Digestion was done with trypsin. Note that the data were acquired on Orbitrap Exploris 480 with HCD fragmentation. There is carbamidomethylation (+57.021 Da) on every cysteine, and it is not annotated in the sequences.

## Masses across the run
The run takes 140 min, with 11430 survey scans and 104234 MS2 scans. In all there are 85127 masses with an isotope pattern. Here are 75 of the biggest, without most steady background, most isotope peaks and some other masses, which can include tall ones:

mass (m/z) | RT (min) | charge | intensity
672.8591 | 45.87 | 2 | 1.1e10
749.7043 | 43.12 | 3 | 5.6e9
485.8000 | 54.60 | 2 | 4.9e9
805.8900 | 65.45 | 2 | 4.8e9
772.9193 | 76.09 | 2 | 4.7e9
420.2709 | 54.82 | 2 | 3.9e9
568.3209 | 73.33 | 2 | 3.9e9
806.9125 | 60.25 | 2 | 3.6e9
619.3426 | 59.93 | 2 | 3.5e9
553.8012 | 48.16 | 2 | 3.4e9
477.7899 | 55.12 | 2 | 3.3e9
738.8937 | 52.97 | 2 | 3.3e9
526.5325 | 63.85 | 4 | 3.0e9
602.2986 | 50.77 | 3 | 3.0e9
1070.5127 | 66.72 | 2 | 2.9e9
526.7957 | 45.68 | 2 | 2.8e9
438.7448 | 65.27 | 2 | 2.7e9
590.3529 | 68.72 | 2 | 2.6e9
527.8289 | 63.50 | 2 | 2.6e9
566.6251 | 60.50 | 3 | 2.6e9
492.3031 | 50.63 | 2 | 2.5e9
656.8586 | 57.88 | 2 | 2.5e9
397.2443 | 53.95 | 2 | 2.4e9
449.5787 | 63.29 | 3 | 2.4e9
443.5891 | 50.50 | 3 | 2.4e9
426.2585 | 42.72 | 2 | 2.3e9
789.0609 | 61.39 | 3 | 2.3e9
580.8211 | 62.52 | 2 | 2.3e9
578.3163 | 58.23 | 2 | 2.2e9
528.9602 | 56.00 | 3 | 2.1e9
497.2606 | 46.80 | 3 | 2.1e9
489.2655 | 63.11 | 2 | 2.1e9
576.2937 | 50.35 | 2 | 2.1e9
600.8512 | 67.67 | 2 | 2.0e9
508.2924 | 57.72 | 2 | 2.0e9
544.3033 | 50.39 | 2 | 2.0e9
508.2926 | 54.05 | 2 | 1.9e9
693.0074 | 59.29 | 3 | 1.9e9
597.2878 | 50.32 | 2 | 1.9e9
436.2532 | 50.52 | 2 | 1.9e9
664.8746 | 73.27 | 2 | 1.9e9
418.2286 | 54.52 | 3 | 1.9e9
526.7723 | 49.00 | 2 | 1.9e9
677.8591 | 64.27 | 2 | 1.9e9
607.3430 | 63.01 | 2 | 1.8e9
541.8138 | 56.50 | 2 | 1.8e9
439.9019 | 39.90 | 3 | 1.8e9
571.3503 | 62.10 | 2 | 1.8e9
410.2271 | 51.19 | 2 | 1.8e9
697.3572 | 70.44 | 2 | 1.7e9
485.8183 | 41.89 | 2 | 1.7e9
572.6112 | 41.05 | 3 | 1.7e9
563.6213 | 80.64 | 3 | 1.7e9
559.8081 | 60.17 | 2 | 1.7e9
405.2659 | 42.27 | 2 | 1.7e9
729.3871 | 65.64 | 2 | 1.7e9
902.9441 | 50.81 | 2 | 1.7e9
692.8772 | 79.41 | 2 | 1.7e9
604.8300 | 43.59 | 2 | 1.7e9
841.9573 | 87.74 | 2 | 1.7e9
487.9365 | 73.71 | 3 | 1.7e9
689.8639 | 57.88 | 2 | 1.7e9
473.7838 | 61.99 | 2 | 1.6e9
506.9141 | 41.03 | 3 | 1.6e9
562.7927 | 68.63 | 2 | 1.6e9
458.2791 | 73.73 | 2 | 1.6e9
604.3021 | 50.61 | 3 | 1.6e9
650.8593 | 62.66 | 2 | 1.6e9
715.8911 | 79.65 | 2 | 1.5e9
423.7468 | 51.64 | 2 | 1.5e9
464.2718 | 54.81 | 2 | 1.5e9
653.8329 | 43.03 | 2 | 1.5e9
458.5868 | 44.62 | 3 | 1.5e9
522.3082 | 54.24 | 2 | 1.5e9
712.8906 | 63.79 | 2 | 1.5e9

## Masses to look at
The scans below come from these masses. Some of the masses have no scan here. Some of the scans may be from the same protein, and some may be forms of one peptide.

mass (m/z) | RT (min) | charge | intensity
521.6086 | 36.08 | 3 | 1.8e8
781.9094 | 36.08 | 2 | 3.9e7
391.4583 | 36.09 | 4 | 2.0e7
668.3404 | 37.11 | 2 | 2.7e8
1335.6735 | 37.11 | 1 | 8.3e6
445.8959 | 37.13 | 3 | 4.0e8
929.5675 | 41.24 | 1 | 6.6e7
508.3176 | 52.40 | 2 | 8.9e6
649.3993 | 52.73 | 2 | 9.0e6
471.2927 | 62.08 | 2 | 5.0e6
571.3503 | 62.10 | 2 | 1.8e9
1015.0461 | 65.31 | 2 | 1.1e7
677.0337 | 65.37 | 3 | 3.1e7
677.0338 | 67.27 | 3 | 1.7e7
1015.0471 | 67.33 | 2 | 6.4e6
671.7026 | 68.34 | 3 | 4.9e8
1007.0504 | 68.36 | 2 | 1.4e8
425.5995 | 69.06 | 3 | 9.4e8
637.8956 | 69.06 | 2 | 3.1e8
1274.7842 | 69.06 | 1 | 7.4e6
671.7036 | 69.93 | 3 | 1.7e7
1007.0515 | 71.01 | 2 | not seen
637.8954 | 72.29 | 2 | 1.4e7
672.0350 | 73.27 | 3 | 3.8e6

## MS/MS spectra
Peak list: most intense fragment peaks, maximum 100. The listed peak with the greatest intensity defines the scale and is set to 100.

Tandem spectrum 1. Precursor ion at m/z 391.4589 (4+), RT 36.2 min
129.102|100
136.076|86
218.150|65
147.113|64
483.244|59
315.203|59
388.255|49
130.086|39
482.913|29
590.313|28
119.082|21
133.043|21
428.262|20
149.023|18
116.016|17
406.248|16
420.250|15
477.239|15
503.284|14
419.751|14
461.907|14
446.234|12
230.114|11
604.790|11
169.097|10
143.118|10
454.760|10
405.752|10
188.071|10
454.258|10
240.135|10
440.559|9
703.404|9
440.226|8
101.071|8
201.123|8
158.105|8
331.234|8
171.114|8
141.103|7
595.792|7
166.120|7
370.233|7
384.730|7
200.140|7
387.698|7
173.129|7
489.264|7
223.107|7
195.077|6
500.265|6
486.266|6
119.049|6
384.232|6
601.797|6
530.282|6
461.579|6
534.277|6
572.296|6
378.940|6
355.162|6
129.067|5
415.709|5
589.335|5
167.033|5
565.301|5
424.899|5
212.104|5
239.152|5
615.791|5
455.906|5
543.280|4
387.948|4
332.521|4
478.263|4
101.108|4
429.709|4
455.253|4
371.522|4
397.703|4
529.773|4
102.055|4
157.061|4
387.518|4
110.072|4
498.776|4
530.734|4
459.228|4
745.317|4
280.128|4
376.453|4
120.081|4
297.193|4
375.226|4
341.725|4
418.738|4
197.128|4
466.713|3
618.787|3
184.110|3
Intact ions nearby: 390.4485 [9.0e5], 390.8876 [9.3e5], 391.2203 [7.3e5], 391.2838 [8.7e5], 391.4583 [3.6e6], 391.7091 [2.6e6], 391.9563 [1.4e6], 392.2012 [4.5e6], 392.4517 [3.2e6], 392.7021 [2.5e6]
Assigned peaks:
immonium K: 101.108
y1-H2O: 129.102
y1-NH3: 130.086
immonium C(cam): 133.043
immonium Y: 136.076
y1: 147.113
y3²⁺: 158.105
y2-H2O: 200.140
y2-NH3: 201.123
y2: 218.150
y3-H2O: 297.193
y3: 315.203
b8-H2O²⁺: 375.226
b8²⁺: 384.232
b9²⁺: 419.751
y4: 478.263
b11-H2O²⁺: 534.277
b11²⁺: 543.280
y5: 565.301
Candidate peptides:
#1 ARKPGSIGACSYPAK [0.99]
Source protein: Large ribosomal subunit protein uL3 (rplC, A0A3E4L2I1, Bacteroides intestinalis)

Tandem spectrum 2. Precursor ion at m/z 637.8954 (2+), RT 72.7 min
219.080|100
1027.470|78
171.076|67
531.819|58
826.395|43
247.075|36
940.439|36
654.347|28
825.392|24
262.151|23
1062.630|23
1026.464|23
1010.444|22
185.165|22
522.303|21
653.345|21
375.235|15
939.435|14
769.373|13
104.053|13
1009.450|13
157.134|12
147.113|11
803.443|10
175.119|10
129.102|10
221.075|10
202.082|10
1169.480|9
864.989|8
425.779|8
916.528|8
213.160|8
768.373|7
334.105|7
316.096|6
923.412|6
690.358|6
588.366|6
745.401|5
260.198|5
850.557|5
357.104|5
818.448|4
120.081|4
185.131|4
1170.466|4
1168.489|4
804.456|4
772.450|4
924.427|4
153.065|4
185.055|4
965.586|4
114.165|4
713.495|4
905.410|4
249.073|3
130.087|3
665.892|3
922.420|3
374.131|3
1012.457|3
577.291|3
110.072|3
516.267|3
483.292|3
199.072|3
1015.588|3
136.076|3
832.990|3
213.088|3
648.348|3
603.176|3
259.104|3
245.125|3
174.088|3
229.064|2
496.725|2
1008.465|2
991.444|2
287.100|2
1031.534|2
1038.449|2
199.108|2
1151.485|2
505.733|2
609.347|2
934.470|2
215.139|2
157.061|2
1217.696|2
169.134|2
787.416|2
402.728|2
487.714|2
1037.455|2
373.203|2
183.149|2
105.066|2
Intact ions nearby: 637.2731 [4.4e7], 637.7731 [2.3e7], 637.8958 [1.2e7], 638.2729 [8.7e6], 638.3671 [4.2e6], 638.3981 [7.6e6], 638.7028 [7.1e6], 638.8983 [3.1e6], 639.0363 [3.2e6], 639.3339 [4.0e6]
Assigned peaks:
immonium H: 110.072
y1-H2O: 129.102
y1-NH3: 130.087
y1: 147.113
a2: 185.165
b2: 213.160
y2: 260.198
y7²⁺: 425.779
y8²⁺: 483.292
y9²⁺: 531.819
y10²⁺: 588.366
y6: 713.495
y7: 850.557
y8: 965.586
b9: 1015.588
y9: 1062.630
Candidate peptides:
#1 VLPDHNLLLIK [0.99]
Source protein: Large ribosomal subunit protein uL3 (rplC, A0A3E4L2I1, Bacteroides intestinalis)
Probably co-isolated: DMSNGDMFLSR, 2+, precursor 636.77. Ions: y1 175.119, b2 247.075, y2 262.151, b3 334.105, y3 375.235, y4 522.303, y5 653.345, y6 768.373, y7 825.392, y8 939.435, y9 1026.464

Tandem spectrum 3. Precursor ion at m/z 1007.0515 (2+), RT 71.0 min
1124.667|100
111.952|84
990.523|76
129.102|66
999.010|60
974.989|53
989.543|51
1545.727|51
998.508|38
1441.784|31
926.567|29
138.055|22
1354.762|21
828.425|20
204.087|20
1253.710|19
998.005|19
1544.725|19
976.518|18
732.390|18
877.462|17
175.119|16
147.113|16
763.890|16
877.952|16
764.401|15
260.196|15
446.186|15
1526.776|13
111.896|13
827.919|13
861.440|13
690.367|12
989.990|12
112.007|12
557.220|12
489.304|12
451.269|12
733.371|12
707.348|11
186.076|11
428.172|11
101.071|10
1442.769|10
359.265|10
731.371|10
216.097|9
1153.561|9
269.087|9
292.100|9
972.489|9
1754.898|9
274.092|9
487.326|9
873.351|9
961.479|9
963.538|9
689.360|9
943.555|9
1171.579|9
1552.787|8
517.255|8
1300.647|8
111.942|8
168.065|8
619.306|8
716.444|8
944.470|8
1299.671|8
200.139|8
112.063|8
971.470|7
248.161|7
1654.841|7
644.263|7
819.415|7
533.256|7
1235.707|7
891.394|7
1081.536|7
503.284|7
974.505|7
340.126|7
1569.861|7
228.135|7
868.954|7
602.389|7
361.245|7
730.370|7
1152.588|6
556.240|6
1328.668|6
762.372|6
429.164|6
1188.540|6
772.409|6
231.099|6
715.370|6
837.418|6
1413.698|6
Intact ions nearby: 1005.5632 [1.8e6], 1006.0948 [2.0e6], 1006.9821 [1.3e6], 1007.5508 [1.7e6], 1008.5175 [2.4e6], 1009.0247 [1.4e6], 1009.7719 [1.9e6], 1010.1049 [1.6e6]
Assigned peaks:
immonium Q: 101.071
y1-H2O: 129.102
y1: 147.113
y2: 260.196
y3: 359.265
y4: 487.326
b14²⁺: 707.348
b15²⁺: 763.890
b16-NH3²⁺: 819.415
b16²⁺: 827.919
b16²⁺+i: 828.425
b17²⁺: 877.462
b10: 971.470
y10-NH3: 1124.667
b12: 1171.579
b14: 1413.698
b15: 1526.776
b16: 1654.841
Candidate peptides:
#1 MGGQLGGDRVTVQNLQVLK [0.90]
Source protein: Large ribosomal subunit protein uL3 (rplC, A0A3E4L2I1, Bacteroides intestinalis)

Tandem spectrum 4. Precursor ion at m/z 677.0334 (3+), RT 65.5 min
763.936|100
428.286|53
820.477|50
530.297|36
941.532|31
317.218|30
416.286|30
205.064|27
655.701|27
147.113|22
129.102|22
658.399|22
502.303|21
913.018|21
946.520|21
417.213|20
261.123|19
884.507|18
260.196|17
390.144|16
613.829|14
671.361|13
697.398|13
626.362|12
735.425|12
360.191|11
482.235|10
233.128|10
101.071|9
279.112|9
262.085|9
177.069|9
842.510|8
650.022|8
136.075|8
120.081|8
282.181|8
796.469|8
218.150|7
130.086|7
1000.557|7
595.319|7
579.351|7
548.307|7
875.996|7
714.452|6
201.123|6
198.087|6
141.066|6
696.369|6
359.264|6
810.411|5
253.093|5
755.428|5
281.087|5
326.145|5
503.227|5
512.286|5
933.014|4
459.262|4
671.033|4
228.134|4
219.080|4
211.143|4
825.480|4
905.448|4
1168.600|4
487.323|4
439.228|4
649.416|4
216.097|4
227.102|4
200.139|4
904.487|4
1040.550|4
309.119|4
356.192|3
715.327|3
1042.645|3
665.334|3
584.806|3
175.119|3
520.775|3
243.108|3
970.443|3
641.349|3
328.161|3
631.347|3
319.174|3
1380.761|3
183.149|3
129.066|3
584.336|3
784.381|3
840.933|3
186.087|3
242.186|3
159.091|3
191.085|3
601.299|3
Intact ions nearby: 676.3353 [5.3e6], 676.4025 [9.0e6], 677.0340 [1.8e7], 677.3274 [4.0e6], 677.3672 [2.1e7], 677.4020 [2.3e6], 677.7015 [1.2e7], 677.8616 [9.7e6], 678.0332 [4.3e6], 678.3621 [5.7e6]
Compared with scan 3, the neutral mass is about 15.99 Da heavier. Recurring here: that scan's y1, y2, y3 and y4.
Assigned peaks:
immonium Q: 101.071
y1-H2O: 129.102
y1-NH3: 130.086
b2-CH4SO: 141.066
y1: 147.113
a2: 177.069
b3-CH4SO: 198.087
b2: 205.064
int(LGG): 228.134
y2-H2O: 242.186
int(GGQ): 243.108
y2: 260.196
b3: 262.085
b4-CH4SO: 326.145
int(QNL): 356.192
y3: 359.264
b4: 390.144
b5-CH4SO: 439.228
y4: 487.323
b5: 503.227
prec-CH4SO³⁺: 655.701
prec-H2O³⁺: 671.033
prec-NH3³⁺: 671.361
y6: 714.452
y13²⁺: 735.425
y14-NH3²⁺: 755.428
y14²⁺: 763.936
y15²⁺: 820.477
y7-NH3: 825.480
y7: 842.510
y16-NH3²⁺: 875.996
y16²⁺: 884.507
y17²⁺: 913.018
y18-NH3²⁺: 933.014
y18²⁺: 941.532
b10-NH3: 970.443
Candidate peptides:
#1 M[Oxidation]GGQLGGDRVTVQNLQVLK [0.99]
Source protein: Large ribosomal subunit protein uL3 (rplC, A0A3E4L2I1, Bacteroides intestinalis)
Probably co-isolated: GAPEGFVAPVTPGR, 2+, precursor 677.86. Ions: b2 129.066, y1 175.119, y6 626.362, y7 697.398, y8 796.469, y10 1000.557

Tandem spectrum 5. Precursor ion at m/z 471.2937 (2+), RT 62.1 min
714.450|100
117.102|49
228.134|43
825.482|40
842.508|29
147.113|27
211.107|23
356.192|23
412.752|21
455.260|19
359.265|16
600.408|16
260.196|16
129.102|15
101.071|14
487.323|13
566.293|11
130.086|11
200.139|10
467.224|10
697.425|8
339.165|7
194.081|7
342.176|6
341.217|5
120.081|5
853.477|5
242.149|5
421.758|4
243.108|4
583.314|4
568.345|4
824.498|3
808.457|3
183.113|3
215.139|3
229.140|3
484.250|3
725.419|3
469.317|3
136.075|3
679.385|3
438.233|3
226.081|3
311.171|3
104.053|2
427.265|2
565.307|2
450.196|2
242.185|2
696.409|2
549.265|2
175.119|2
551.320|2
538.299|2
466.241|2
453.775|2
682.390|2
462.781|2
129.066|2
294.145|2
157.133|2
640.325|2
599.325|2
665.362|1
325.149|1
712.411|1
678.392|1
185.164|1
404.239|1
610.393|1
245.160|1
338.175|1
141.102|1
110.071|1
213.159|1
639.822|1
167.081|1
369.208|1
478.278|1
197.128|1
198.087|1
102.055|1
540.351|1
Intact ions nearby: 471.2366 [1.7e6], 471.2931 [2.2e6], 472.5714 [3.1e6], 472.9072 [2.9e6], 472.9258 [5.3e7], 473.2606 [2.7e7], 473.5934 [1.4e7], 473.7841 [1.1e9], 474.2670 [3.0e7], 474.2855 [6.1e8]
Against scan 3, this peptide measures about 1071.52 Da lighter. Shared peaks include scan 3's y1, y2, y3 and y4. Moved by the same mass: that scan's b14 to 342.176 (b3 here), b15 to 455.260 (b4 here), b16 to 583.314 (b5 here).
Assigned peaks:
immonium Q: 101.071
y1-H2O: 129.102
y1-NH3: 130.086
y1: 147.113
int(VL-CO): 185.164
a2: 200.139
b2-NH3: 211.107
int(VL): 213.159
b2: 228.134
int(LQ): 242.149
y2-H2O: 242.185
int(QN): 243.108
y2: 260.196
b3-NH3: 325.149
int(LQV): 341.217
b3: 342.176
int(QNL): 356.192
y3: 359.265
y7²⁺: 421.758
a4: 427.265
b4-NH3: 438.233
b4: 455.260
prec-NH3²⁺: 462.781
int(QNLQ): 484.250
y4: 487.323
b5-H2O: 565.307
b5-NH3: 566.293
b5: 583.314
y5: 600.408
b6-NH3: 665.362
b6: 682.390
y6-NH3: 697.425
y6: 714.450
y7-NH3: 825.482
y7: 842.508
Candidate peptides:
#1 VQNLQVLK [0.95]
Source protein: Large ribosomal subunit protein uL3 (rplC, A0A3E4L2I1, Bacteroides intestinalis)

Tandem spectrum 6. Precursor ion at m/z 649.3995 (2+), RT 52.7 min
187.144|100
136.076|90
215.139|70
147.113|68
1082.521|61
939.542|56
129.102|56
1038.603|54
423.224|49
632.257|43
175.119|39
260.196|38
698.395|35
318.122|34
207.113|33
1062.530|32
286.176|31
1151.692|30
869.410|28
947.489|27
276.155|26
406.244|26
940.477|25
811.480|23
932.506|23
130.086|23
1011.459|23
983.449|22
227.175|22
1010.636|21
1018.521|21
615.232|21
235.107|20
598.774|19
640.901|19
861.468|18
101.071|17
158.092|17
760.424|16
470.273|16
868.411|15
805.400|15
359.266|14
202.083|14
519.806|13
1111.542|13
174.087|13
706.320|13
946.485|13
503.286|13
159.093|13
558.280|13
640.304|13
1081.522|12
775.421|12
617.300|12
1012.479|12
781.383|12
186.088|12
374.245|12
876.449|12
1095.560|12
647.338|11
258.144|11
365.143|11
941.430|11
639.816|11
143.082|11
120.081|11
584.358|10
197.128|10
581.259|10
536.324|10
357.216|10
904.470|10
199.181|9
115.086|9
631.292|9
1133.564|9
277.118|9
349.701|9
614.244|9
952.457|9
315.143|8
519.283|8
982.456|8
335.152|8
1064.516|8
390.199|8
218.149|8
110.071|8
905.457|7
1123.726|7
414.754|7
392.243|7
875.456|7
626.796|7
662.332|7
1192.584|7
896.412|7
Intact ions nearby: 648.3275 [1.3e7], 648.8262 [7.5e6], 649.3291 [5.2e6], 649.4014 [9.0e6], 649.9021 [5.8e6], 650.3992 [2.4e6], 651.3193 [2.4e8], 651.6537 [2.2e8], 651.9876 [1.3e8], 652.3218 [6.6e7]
Relative to scan 5, this peptide measures about 356.21 Da heavier. Recurring here: scan 5's y1, y2 and y3. Moved by the same mass: that scan's b2 to 584.358 (b5 here), b3 to 698.395 (b6 here), b4 to 811.480 (b7 here), b5 to 939.542 (b8 here), b6 to 1038.603 (b9 here).
Assigned peaks:
immonium Q: 101.071
y1-H2O: 129.102
y1-NH3: 130.086
y1: 147.113
y2: 260.196
b6²⁺: 349.701
y3: 359.266
b7²⁺: 406.244
b8²⁺: 470.273
b9²⁺: 519.806
b5: 584.358
b6: 698.395
b7: 811.480
b8: 939.542
b9: 1038.603
b10: 1151.692
Candidate peptides:
#1 RVTVQNLQVLK [0.95]
Source protein: Large ribosomal subunit protein uL3 (rplC, A0A3E4L2I1, Bacteroides intestinalis)

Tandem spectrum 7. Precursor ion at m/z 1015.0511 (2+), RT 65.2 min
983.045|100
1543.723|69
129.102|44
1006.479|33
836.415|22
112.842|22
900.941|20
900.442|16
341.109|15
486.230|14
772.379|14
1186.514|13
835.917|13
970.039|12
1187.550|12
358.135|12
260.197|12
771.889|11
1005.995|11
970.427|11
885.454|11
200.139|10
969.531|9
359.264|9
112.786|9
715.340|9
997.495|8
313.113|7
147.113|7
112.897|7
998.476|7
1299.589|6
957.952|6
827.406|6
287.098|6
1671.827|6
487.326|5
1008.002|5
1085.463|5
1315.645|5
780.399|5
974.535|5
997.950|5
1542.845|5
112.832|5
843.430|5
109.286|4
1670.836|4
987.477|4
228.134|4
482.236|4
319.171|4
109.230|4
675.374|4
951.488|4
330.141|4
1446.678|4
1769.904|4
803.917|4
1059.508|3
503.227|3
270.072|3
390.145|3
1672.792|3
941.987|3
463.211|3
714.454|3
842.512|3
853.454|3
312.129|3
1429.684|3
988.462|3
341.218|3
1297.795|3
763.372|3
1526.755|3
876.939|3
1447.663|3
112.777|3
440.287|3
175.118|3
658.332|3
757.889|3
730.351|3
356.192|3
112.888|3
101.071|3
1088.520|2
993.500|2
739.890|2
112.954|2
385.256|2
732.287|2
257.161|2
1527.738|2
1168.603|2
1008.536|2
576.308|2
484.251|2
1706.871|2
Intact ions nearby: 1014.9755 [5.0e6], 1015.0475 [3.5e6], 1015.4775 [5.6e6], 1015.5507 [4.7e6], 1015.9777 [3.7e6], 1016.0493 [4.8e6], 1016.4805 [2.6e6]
The same neutral mass as scan 4, at another charge and at about the same time. Shared peaks include that scan's b4, b5, y1, y2, y3, y4, y6 and y7.
Assigned peaks:
immonium Q: 101.071
y1-H2O: 129.102
y1: 147.113
y2: 260.197
y3: 359.264
b4: 390.145
y4: 487.326
b5: 503.227
b13²⁺: 658.332
y6: 714.454
b14²⁺: 715.340
b8: 732.287
b15-NH3²⁺: 763.372
b15²⁺: 771.889
b16-NH3²⁺: 827.406
b16²⁺: 835.917
b16²⁺+i: 836.415
y7: 842.512
b17-NH3²⁺: 876.939
b17²⁺: 885.454
b18²⁺: 941.987
b10-NH3: 970.427
prec-CH4SO²⁺: 983.045
b10: 987.477
b11: 1088.520
y11: 1297.795
b13: 1315.645
b14: 1429.684
b16: 1670.836
b16+i: 1671.827
b17: 1769.904
Candidate peptides:
#1 M[Oxidation]GGQLGGDRVTVQNLQVLK [0.99]
Source protein: Large ribosomal subunit protein uL3 (rplC, A0A3E4L2I1, Bacteroides intestinalis)

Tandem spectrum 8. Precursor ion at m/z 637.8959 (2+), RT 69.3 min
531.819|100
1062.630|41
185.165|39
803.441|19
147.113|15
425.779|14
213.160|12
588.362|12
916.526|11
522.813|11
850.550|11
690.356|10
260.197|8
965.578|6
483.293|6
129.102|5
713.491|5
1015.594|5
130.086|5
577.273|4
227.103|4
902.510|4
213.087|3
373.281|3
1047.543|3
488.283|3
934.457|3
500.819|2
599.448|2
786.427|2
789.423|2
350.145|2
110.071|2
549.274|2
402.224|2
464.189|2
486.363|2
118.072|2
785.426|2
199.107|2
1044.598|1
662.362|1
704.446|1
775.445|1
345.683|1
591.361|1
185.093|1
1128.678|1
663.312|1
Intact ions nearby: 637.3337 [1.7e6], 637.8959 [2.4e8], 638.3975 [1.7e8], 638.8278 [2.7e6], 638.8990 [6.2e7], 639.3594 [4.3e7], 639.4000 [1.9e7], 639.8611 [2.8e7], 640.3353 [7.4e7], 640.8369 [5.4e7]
The same precursor as scan 2, but 3 min earlier. Recurring here: scan 2's y6, y7, y7²⁺, y8, y8²⁺, y9, y9²⁺ and y10²⁺.
Assigned peaks:
immonium H: 110.071
y1-H2O: 129.102
y1-NH3: 130.086
y1: 147.113
int(PD-CO): 185.093
a2: 185.165
int(PD): 213.087
b2: 213.160
y2: 260.197
int(PDH): 350.145
y3: 373.281
y7²⁺: 425.779
int(PDHN): 464.189
y8²⁺: 483.293
y4: 486.363
y9-H2O²⁺: 522.813
y9²⁺: 531.819
int(PDHNL): 577.273
y10²⁺: 588.362
y5: 599.448
int(PDHNLL): 690.356
y6: 713.491
b7: 789.423
y7: 850.550
b8: 902.510
y8: 965.578
b9: 1015.594
y9: 1062.630
b10: 1128.678
Candidate peptides:
#1 VLPDHNLLLIK [0.99]
Source protein: Large ribosomal subunit protein uL3 (rplC, A0A3E4L2I1, Bacteroides intestinalis)

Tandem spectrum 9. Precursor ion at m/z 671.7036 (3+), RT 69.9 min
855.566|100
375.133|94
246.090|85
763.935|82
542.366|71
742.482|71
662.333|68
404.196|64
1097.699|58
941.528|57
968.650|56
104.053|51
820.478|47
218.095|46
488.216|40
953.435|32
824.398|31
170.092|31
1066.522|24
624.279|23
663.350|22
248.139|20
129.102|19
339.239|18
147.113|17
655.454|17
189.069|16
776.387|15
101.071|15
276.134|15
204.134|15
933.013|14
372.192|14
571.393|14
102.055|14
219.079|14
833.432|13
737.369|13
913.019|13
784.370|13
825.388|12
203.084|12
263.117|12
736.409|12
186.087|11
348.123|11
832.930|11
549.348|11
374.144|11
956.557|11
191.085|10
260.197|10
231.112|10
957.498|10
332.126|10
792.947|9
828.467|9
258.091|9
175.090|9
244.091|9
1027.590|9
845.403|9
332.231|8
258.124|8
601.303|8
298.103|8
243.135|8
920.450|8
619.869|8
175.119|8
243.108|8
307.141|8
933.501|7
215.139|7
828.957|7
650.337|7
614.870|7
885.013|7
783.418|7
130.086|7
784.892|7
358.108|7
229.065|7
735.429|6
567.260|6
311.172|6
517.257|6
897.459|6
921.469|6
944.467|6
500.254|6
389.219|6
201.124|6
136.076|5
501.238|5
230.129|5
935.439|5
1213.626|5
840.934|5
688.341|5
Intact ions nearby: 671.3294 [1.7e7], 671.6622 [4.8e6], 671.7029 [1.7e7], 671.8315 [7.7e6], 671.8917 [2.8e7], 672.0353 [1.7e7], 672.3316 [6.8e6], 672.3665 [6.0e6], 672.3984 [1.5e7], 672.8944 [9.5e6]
Compared with scan 4, this peptide measures about 15.99 Da lighter. Recurring here: that scan's y1, y2, y13²⁺, y14²⁺, y15²⁺, y17²⁺ and y18²⁺. Moved by the same mass: scan 4's b2 to 189.069, b3 to 246.090.
Assigned peaks:
immonium Q: 101.071
immonium M: 104.053
y1-H2O: 129.102
y1-NH3: 130.086
y1: 147.113
b2: 189.069
a3: 218.095
int(GGQ): 243.108
b3: 246.090
y2: 260.197
y13²⁺: 735.429
y14²⁺: 763.935
y15²⁺: 820.478
y17²⁺: 913.019
y18-NH3²⁺: 933.013
y18²⁺: 941.528
Candidate peptides:
#1 MGGQLGGDRVTVQNLQVLK [0.99]
Source protein: Large ribosomal subunit protein uL3 (rplC, A0A3E4L2I1, Bacteroides intestinalis)
Probably co-isolated: NMEIISIPLKGK, 2+, precursor 671.89. Ions: y2 204.134, y3 332.231, b3 375.133, b4 488.216, y5 542.366, b5 601.303, y6 655.454, y7 742.482, y8 855.566, y9 968.650, y10 1097.699

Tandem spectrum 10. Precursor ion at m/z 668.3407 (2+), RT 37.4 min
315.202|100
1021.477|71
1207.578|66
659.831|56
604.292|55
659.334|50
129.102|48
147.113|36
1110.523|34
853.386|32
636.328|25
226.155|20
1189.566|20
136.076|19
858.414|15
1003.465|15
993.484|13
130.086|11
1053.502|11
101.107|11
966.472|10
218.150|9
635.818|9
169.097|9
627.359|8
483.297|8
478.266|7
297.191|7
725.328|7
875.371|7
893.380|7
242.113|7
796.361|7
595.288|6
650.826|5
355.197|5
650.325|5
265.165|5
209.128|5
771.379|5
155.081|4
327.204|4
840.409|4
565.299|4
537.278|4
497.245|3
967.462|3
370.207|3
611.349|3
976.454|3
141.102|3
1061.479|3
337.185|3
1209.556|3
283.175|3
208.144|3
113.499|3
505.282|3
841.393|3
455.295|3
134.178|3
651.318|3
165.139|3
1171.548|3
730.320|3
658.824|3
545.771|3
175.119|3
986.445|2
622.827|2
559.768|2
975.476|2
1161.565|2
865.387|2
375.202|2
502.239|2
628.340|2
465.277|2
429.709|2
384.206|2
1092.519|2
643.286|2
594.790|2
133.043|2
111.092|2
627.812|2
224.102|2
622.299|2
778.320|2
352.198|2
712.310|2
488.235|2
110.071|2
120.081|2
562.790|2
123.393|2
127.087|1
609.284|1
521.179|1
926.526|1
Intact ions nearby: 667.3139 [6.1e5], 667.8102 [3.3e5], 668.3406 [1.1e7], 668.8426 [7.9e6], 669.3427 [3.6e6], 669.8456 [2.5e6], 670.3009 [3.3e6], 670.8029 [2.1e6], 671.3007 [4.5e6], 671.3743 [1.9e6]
Relative to scan 1, the neutral mass is about 227.14 Da lighter. Recurring here: that scan's y1, y2, y3, y4 and y5. Shifted by that mass, divided by the ion's charge: scan 1's b11²⁺ to 429.709 (b9²⁺ here).
Assigned peaks:
a1: 101.107
int(PG-CO): 127.087
y1-H2O: 129.102
y1-NH3: 130.086
immonium C(cam): 133.043
immonium Y: 136.076
int(PA-CO): 141.102
y1: 147.113
int(PG): 155.081
int(PA): 169.097
b2-H2O: 208.144
b2-NH3: 209.128
y2: 218.150
int(PGS-H2O): 224.102
b2: 226.155
int(PGS): 242.113
b3-H2O: 265.165
b3: 283.175
y3-H2O: 297.191
y3: 315.202
b4-H2O: 352.198
int(PGSI): 355.197
b4: 370.207
b9²⁺: 429.709
a5: 455.295
b5-H2O: 465.277
y4: 478.266
b5: 483.297
b10-H2O²⁺: 502.239
b11²⁺: 559.768
y5: 565.299
b12²⁺: 595.288
y12²⁺: 604.292
b7: 611.349
prec-H2O²⁺: 659.334
prec-NH3²⁺: 659.831
y6: 725.328
b8: 771.379
y7: 796.361
b9-H2O: 840.409
b9-NH3: 841.393
y8: 853.386
b9: 858.414
y9: 966.472
a10: 993.484
b10-H2O: 1003.465
b10: 1021.477
y10: 1053.502
y11-H2O: 1092.519
y11: 1110.523
a12: 1161.565
b12-H2O: 1171.548
b12: 1189.566
y12: 1207.578
Candidate peptides:
#1 KPGSIGACSYPAK [0.99]
Source protein: Large ribosomal subunit protein uL3 (rplC, A0A3E4L2I1, Bacteroides intestinalis)

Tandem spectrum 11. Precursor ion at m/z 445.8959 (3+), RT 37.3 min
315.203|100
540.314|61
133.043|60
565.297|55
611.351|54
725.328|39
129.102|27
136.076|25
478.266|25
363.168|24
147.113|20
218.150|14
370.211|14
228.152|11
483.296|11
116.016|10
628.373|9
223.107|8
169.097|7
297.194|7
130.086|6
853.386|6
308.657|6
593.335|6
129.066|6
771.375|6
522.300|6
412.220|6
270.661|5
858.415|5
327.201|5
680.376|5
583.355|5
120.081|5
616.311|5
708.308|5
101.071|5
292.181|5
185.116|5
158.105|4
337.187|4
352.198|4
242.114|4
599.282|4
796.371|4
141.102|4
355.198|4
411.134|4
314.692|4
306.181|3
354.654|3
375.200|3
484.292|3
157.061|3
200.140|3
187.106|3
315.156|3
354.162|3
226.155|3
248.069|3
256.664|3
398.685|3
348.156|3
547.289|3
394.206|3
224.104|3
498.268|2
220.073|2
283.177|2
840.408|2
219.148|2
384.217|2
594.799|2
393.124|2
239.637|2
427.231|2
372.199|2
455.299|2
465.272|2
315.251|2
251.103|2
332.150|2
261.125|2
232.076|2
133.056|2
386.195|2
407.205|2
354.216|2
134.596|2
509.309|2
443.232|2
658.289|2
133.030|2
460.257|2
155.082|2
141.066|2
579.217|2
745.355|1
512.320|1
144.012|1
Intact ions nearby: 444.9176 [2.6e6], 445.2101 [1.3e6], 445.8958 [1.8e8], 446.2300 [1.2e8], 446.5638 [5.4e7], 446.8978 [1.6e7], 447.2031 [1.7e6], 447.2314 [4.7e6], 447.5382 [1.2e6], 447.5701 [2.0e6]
The same neutral mass as scan 10, in a different charge state and at about the same time. The peaks in common include scan 10's y1, y2, y3, y4, y5, y6, y7 and y8.
Assigned peaks:
int(GA-CO): 101.071
int(GA): 129.066
y1-H2O: 129.102
y1-NH3: 130.086
immonium C(cam): 133.043
immonium Y: 136.076
int(PA-CO): 141.102
y1: 147.113
int(PG): 155.082
y3²⁺: 158.105
int(PA): 169.097
y2-H2O: 200.140
y2: 218.150
int(CS-CO): 220.073
int(SY-CO): 223.107
int(PGS-H2O): 224.104
b2: 226.155
int(AC): 232.076
y4²⁺: 239.637
int(PGS): 242.114
int(CS): 248.069
int(SY): 251.103
int(YP): 261.125
b6²⁺: 270.661
b3: 283.177
y3-H2O: 297.194
b7²⁺: 306.181
y3: 315.203
int(SYP): 348.156
b4-H2O: 352.198
y6-H2O²⁺: 354.162
y6-NH3²⁺: 354.654
int(PGSI): 355.198
y6²⁺: 363.168
b4: 370.211
b8²⁺: 386.195
int(CSY-H2O): 393.124
y7²⁺: 398.685
int(CSY): 411.134
int(PGSIG): 412.220
a5: 455.299
y4-H2O: 460.257
y4: 478.266
b5: 483.296
a6: 512.320
b6-H2O: 522.300
b6: 540.314
y5-H2O: 547.289
y5: 565.297
a7: 583.355
b7-H2O: 593.335
b7: 611.351
y6-NH3: 708.308
y6: 725.328
b8: 771.375
y7: 796.371
b9-H2O: 840.408
y8: 853.386
b9: 858.415
Candidate peptides:
#1 KPGSIGACSYPAK [0.99]
Source protein: Large ribosomal subunit protein uL3 (rplC, A0A3E4L2I1, Bacteroides intestinalis)

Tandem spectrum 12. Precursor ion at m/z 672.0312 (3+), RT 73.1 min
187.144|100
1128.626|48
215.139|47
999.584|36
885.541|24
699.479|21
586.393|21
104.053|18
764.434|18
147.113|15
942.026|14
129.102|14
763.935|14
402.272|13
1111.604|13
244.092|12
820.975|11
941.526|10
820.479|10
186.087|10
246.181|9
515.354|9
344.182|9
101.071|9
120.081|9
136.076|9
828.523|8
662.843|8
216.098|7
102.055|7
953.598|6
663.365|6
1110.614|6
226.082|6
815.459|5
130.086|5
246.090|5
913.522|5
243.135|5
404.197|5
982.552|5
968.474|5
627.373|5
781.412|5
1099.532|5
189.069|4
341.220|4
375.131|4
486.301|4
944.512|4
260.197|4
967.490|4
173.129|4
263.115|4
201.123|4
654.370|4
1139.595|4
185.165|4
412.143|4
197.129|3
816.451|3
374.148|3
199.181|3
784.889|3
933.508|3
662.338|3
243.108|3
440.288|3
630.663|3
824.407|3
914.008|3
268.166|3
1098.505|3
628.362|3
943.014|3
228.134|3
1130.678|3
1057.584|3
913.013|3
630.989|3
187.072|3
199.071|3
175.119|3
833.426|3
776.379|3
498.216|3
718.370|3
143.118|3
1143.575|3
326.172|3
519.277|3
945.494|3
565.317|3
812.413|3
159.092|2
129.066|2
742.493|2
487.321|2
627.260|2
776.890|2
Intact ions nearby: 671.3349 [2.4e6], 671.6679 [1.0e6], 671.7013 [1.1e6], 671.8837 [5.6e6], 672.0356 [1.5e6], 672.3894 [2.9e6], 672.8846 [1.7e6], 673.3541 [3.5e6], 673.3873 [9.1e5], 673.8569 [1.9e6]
Assigned peaks:
immonium Q: 101.071
immonium M: 104.053
y1-H2O: 129.102
y1-NH3: 130.086
y1: 147.113
b2: 189.069
b3: 246.090
y2: 260.197
b4: 374.148
y4: 487.321
y14²⁺: 764.434
y15²⁺: 820.975
y17²⁺: 913.522
y18-NH3²⁺: 933.508
y18²⁺: 942.026
Candidate peptides:
#1 MGGQLGGDRVTVQN[Deamidated]LQVLK [0.30]
#2 MGGQLGGDRVTVQNLQVLK isolated at M+1 [0.20]
#3 MGGQ[Deamidated]LGGDRVTVQNLQVLK [0.20]
Source protein: Large ribosomal subunit protein uL3 (rplC, A0A3E4L2I1, Bacteroides intestinalis), if the peptide is right

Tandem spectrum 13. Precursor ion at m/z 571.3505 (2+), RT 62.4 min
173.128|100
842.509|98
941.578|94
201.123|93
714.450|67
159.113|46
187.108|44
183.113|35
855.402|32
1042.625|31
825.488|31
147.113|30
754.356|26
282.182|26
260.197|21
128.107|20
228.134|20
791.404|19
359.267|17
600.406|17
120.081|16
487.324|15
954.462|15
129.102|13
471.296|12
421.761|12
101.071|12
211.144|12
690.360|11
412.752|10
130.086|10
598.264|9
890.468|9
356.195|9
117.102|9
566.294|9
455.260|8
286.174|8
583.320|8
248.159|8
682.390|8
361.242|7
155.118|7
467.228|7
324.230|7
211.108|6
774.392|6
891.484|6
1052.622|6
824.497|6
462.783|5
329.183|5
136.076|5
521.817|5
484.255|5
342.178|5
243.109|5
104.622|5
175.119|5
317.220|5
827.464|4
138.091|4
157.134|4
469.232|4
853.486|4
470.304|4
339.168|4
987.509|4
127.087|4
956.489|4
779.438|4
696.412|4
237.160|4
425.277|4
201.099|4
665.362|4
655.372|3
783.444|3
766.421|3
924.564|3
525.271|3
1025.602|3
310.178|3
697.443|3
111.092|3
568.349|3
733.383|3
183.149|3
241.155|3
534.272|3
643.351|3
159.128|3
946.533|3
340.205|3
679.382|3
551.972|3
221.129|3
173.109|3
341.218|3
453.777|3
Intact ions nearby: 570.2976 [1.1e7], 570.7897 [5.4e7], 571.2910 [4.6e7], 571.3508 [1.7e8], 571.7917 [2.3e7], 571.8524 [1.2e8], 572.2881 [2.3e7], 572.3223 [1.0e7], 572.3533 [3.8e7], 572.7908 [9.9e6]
Against scan 6, the neutral mass is about 156.10 Da lighter. Shared peaks include scan 6's y1, y2 and y3. Moved by the same mass: scan 6's b7 to 655.372 (b6 here).
Assigned peaks:
immonium Q: 101.071
y1-H2O: 129.102
y1-NH3: 130.086
y1: 147.113
a2: 173.128
b2-H2O: 183.113
b2: 201.123
int(VQ): 228.134
int(QN): 243.109
y2: 260.197
b3-H2O: 282.182
int(TVQ): 329.183
int(LQV): 341.218
int(VQN): 342.178
int(QNL): 356.195
y3: 359.267
y7²⁺: 421.761
int(VQNL): 455.260
y8-NH3²⁺: 462.783
y8²⁺: 471.296
int(QNLQ): 484.255
y4: 487.324
y9²⁺: 521.817
b5-NH3: 525.271
y5: 600.406
b6: 655.372
y6: 714.450
y7-NH3: 825.488
y7: 842.509
y8: 941.578
y9-NH3: 1025.602
y9: 1042.625
Candidate peptides:
#1 VTVQNLQVLK [0.75]
#2 VTVQNLQVIK [0.25]
Leucine and isoleucine cannot be told apart here.
Source protein: Large ribosomal subunit protein uL3 (rplC, A0A3E4L2I1, Bacteroides intestinalis)
Probably co-isolated: SVVTGVEM[Oxidation]FR, 2+, precursor 570.79. Ions: y1 175.119, b2 187.108, b3 286.174, y4 598.264, y6 754.356, y7 855.402

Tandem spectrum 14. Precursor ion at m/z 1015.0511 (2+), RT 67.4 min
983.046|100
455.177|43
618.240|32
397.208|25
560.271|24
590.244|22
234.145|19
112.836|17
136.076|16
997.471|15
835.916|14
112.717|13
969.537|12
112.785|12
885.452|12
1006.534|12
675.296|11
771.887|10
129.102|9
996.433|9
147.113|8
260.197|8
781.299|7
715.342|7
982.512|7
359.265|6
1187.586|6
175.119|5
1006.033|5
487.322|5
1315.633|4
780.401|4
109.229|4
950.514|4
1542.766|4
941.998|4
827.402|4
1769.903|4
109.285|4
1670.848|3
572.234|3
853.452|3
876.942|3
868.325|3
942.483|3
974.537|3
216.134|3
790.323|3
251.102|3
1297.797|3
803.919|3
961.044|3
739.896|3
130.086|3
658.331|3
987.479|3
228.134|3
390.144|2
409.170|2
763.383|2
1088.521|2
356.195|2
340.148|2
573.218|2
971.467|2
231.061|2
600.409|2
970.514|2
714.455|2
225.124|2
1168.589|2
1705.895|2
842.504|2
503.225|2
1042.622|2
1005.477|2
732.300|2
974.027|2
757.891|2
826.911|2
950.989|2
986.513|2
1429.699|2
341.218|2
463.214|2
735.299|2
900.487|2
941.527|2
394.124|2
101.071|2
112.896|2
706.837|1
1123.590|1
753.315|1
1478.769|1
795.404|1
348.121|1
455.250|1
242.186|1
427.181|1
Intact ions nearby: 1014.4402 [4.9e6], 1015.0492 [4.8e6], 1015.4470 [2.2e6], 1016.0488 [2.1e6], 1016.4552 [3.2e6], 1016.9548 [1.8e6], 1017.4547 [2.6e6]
Same precursor as scan 7, but 2 min later. The peaks in common include scan 7's b18²⁺, y1, y2, y3, y4, y6, y7 and y11.
Assigned peaks:
immonium Q: 101.071
y1-H2O: 129.102
y1-NH3: 130.086
y1: 147.113
int(LGG): 228.134
y2-H2O: 242.186
y2: 260.197
int(LQV): 341.218
int(QNL): 356.195
y3: 359.265
b4: 390.144
y4: 487.322
b5: 503.225
y5: 600.409
b13²⁺: 658.331
b14-NH3²⁺: 706.837
y6: 714.455
b14²⁺: 715.342
b8: 732.300
b15-NH3²⁺: 763.383
b15²⁺: 771.887
b16-H2O²⁺: 826.911
b16-NH3²⁺: 827.402
b16²⁺: 835.916
y7: 842.504
b17-NH3²⁺: 876.942
b17²⁺: 885.452
y18²⁺: 941.527
b18²⁺: 941.998
prec-CH4SO²⁺: 983.046
b10: 987.479
prec-H2O²⁺: 1006.033
prec-NH3²⁺: 1006.534
y9: 1042.622
b11: 1088.521
b12-CH4SO: 1123.590
b12: 1187.586
y11: 1297.797
b13: 1315.633
b14: 1429.699
b15-CH4SO: 1478.769
b15: 1542.766
b16: 1670.848
b17-CH4SO: 1705.895
b17: 1769.903
Candidate peptides:
#1 M[Oxidation]GGQLGGDRVTVQNLQVLK [0.99]
Source protein: Large ribosomal subunit protein uL3 (rplC, A0A3E4L2I1, Bacteroides intestinalis)

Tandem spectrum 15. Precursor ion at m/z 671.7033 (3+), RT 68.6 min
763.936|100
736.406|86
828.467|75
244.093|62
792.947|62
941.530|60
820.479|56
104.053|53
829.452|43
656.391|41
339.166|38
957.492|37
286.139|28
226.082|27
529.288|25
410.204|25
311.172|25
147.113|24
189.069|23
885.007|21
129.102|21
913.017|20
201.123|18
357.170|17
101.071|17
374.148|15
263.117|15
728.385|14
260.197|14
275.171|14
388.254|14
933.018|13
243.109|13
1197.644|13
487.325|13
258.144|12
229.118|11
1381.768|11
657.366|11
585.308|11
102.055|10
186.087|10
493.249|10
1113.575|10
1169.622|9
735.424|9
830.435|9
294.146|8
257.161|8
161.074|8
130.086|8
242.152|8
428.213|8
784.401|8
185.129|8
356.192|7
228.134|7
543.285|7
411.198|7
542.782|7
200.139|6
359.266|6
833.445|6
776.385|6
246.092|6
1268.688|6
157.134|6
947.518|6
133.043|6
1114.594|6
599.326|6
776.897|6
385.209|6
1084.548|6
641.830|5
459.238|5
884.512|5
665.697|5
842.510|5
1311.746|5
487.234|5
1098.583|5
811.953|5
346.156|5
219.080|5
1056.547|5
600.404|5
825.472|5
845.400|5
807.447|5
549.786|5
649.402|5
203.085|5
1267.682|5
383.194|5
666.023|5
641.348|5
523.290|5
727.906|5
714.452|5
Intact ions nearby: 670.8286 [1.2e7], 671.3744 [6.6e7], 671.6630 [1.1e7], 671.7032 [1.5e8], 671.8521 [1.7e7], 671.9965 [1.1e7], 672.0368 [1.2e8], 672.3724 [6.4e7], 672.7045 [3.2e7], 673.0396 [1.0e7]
Same neutral mass as scan 3, in a different charge state, but 2 min earlier. Recurring here: scan 3's y1, y2, y3 and y4.
Assigned peaks:
immonium Q: 101.071
immonium M: 104.053
y1-H2O: 129.102
y1-NH3: 130.086
y1: 147.113
a2: 161.074
b2: 189.069
int(LGG): 228.134
int(GGQ): 243.109
b3: 246.092
y2: 260.197
a4: 346.156
int(QNL): 356.192
y3: 359.266
b4: 374.148
a5: 459.238
b5: 487.234
y4: 487.325
y5: 600.404
y11²⁺: 649.402
prec-H2O³⁺: 665.697
prec-NH3³⁺: 666.023
y6: 714.452
y13²⁺: 735.424
y14²⁺: 763.936
y15²⁺: 820.479
y7: 842.510
y16²⁺: 884.512
y17²⁺: 913.017
y18-NH3²⁺: 933.018
y18²⁺: 941.530
Candidate peptides:
#1 MGGQLGGDRVTVQNLQVLK [0.99]
Source protein: Large ribosomal subunit protein uL3 (rplC, A0A3E4L2I1, Bacteroides intestinalis)

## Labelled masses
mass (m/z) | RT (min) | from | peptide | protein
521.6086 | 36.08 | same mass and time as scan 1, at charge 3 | ARKPGSIGACSYPAK | rplC
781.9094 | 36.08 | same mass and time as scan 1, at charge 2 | ARKPGSIGACSYPAK | rplC
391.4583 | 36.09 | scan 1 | ARKPGSIGACSYPAK | rplC
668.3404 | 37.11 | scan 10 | KPGSIGACSYPAK | rplC
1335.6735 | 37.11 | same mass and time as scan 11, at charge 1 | KPGSIGACSYPAK | rplC
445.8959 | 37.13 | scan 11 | KPGSIGACSYPAK | rplC
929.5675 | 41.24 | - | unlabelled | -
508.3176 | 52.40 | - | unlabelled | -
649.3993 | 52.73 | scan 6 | RVTVQNLQVLK | rplC
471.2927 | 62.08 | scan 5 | VQNLQVLK | rplC
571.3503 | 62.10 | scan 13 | VTVQNLQVLK (I or L uncertain) | rplC
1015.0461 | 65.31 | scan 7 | M[Oxidation]GGQLGGDRVTVQNLQVLK | rplC
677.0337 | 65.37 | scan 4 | M[Oxidation]GGQLGGDRVTVQNLQVLK | rplC
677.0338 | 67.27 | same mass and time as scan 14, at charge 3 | M[Oxidation]GGQLGGDRVTVQNLQVLK | rplC
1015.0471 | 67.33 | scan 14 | M[Oxidation]GGQLGGDRVTVQNLQVLK | rplC
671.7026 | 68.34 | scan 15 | MGGQLGGDRVTVQNLQVLK | rplC
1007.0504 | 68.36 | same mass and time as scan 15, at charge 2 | MGGQLGGDRVTVQNLQVLK | rplC
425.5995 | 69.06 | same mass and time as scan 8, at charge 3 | VLPDHNLLLIK | rplC
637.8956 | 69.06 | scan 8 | VLPDHNLLLIK | rplC
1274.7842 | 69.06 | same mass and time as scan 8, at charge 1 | VLPDHNLLLIK | rplC
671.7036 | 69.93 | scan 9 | MGGQLGGDRVTVQNLQVLK | rplC
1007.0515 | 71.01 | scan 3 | MGGQLGGDRVTVQNLQVLK | rplC
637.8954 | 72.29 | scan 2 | VLPDHNLLLIK | rplC
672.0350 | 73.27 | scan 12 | MGGQLGGDRVTVQN[Deamidated]LQVLK (only a guess) | rplC, if the peptide is right

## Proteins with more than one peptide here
- Scans 1, 2, 3, 4, 5, 6, 7, 8, 9, 10, 11, 13, 14 and 15: 7 peptides of Large ribosomal subunit protein uL3 (rplC, A0A3E4L2I1, Bacteroides intestinalis). These scans cover residues 140-154 and 161-190 of its 205 residues. Scan 12 may belong here too.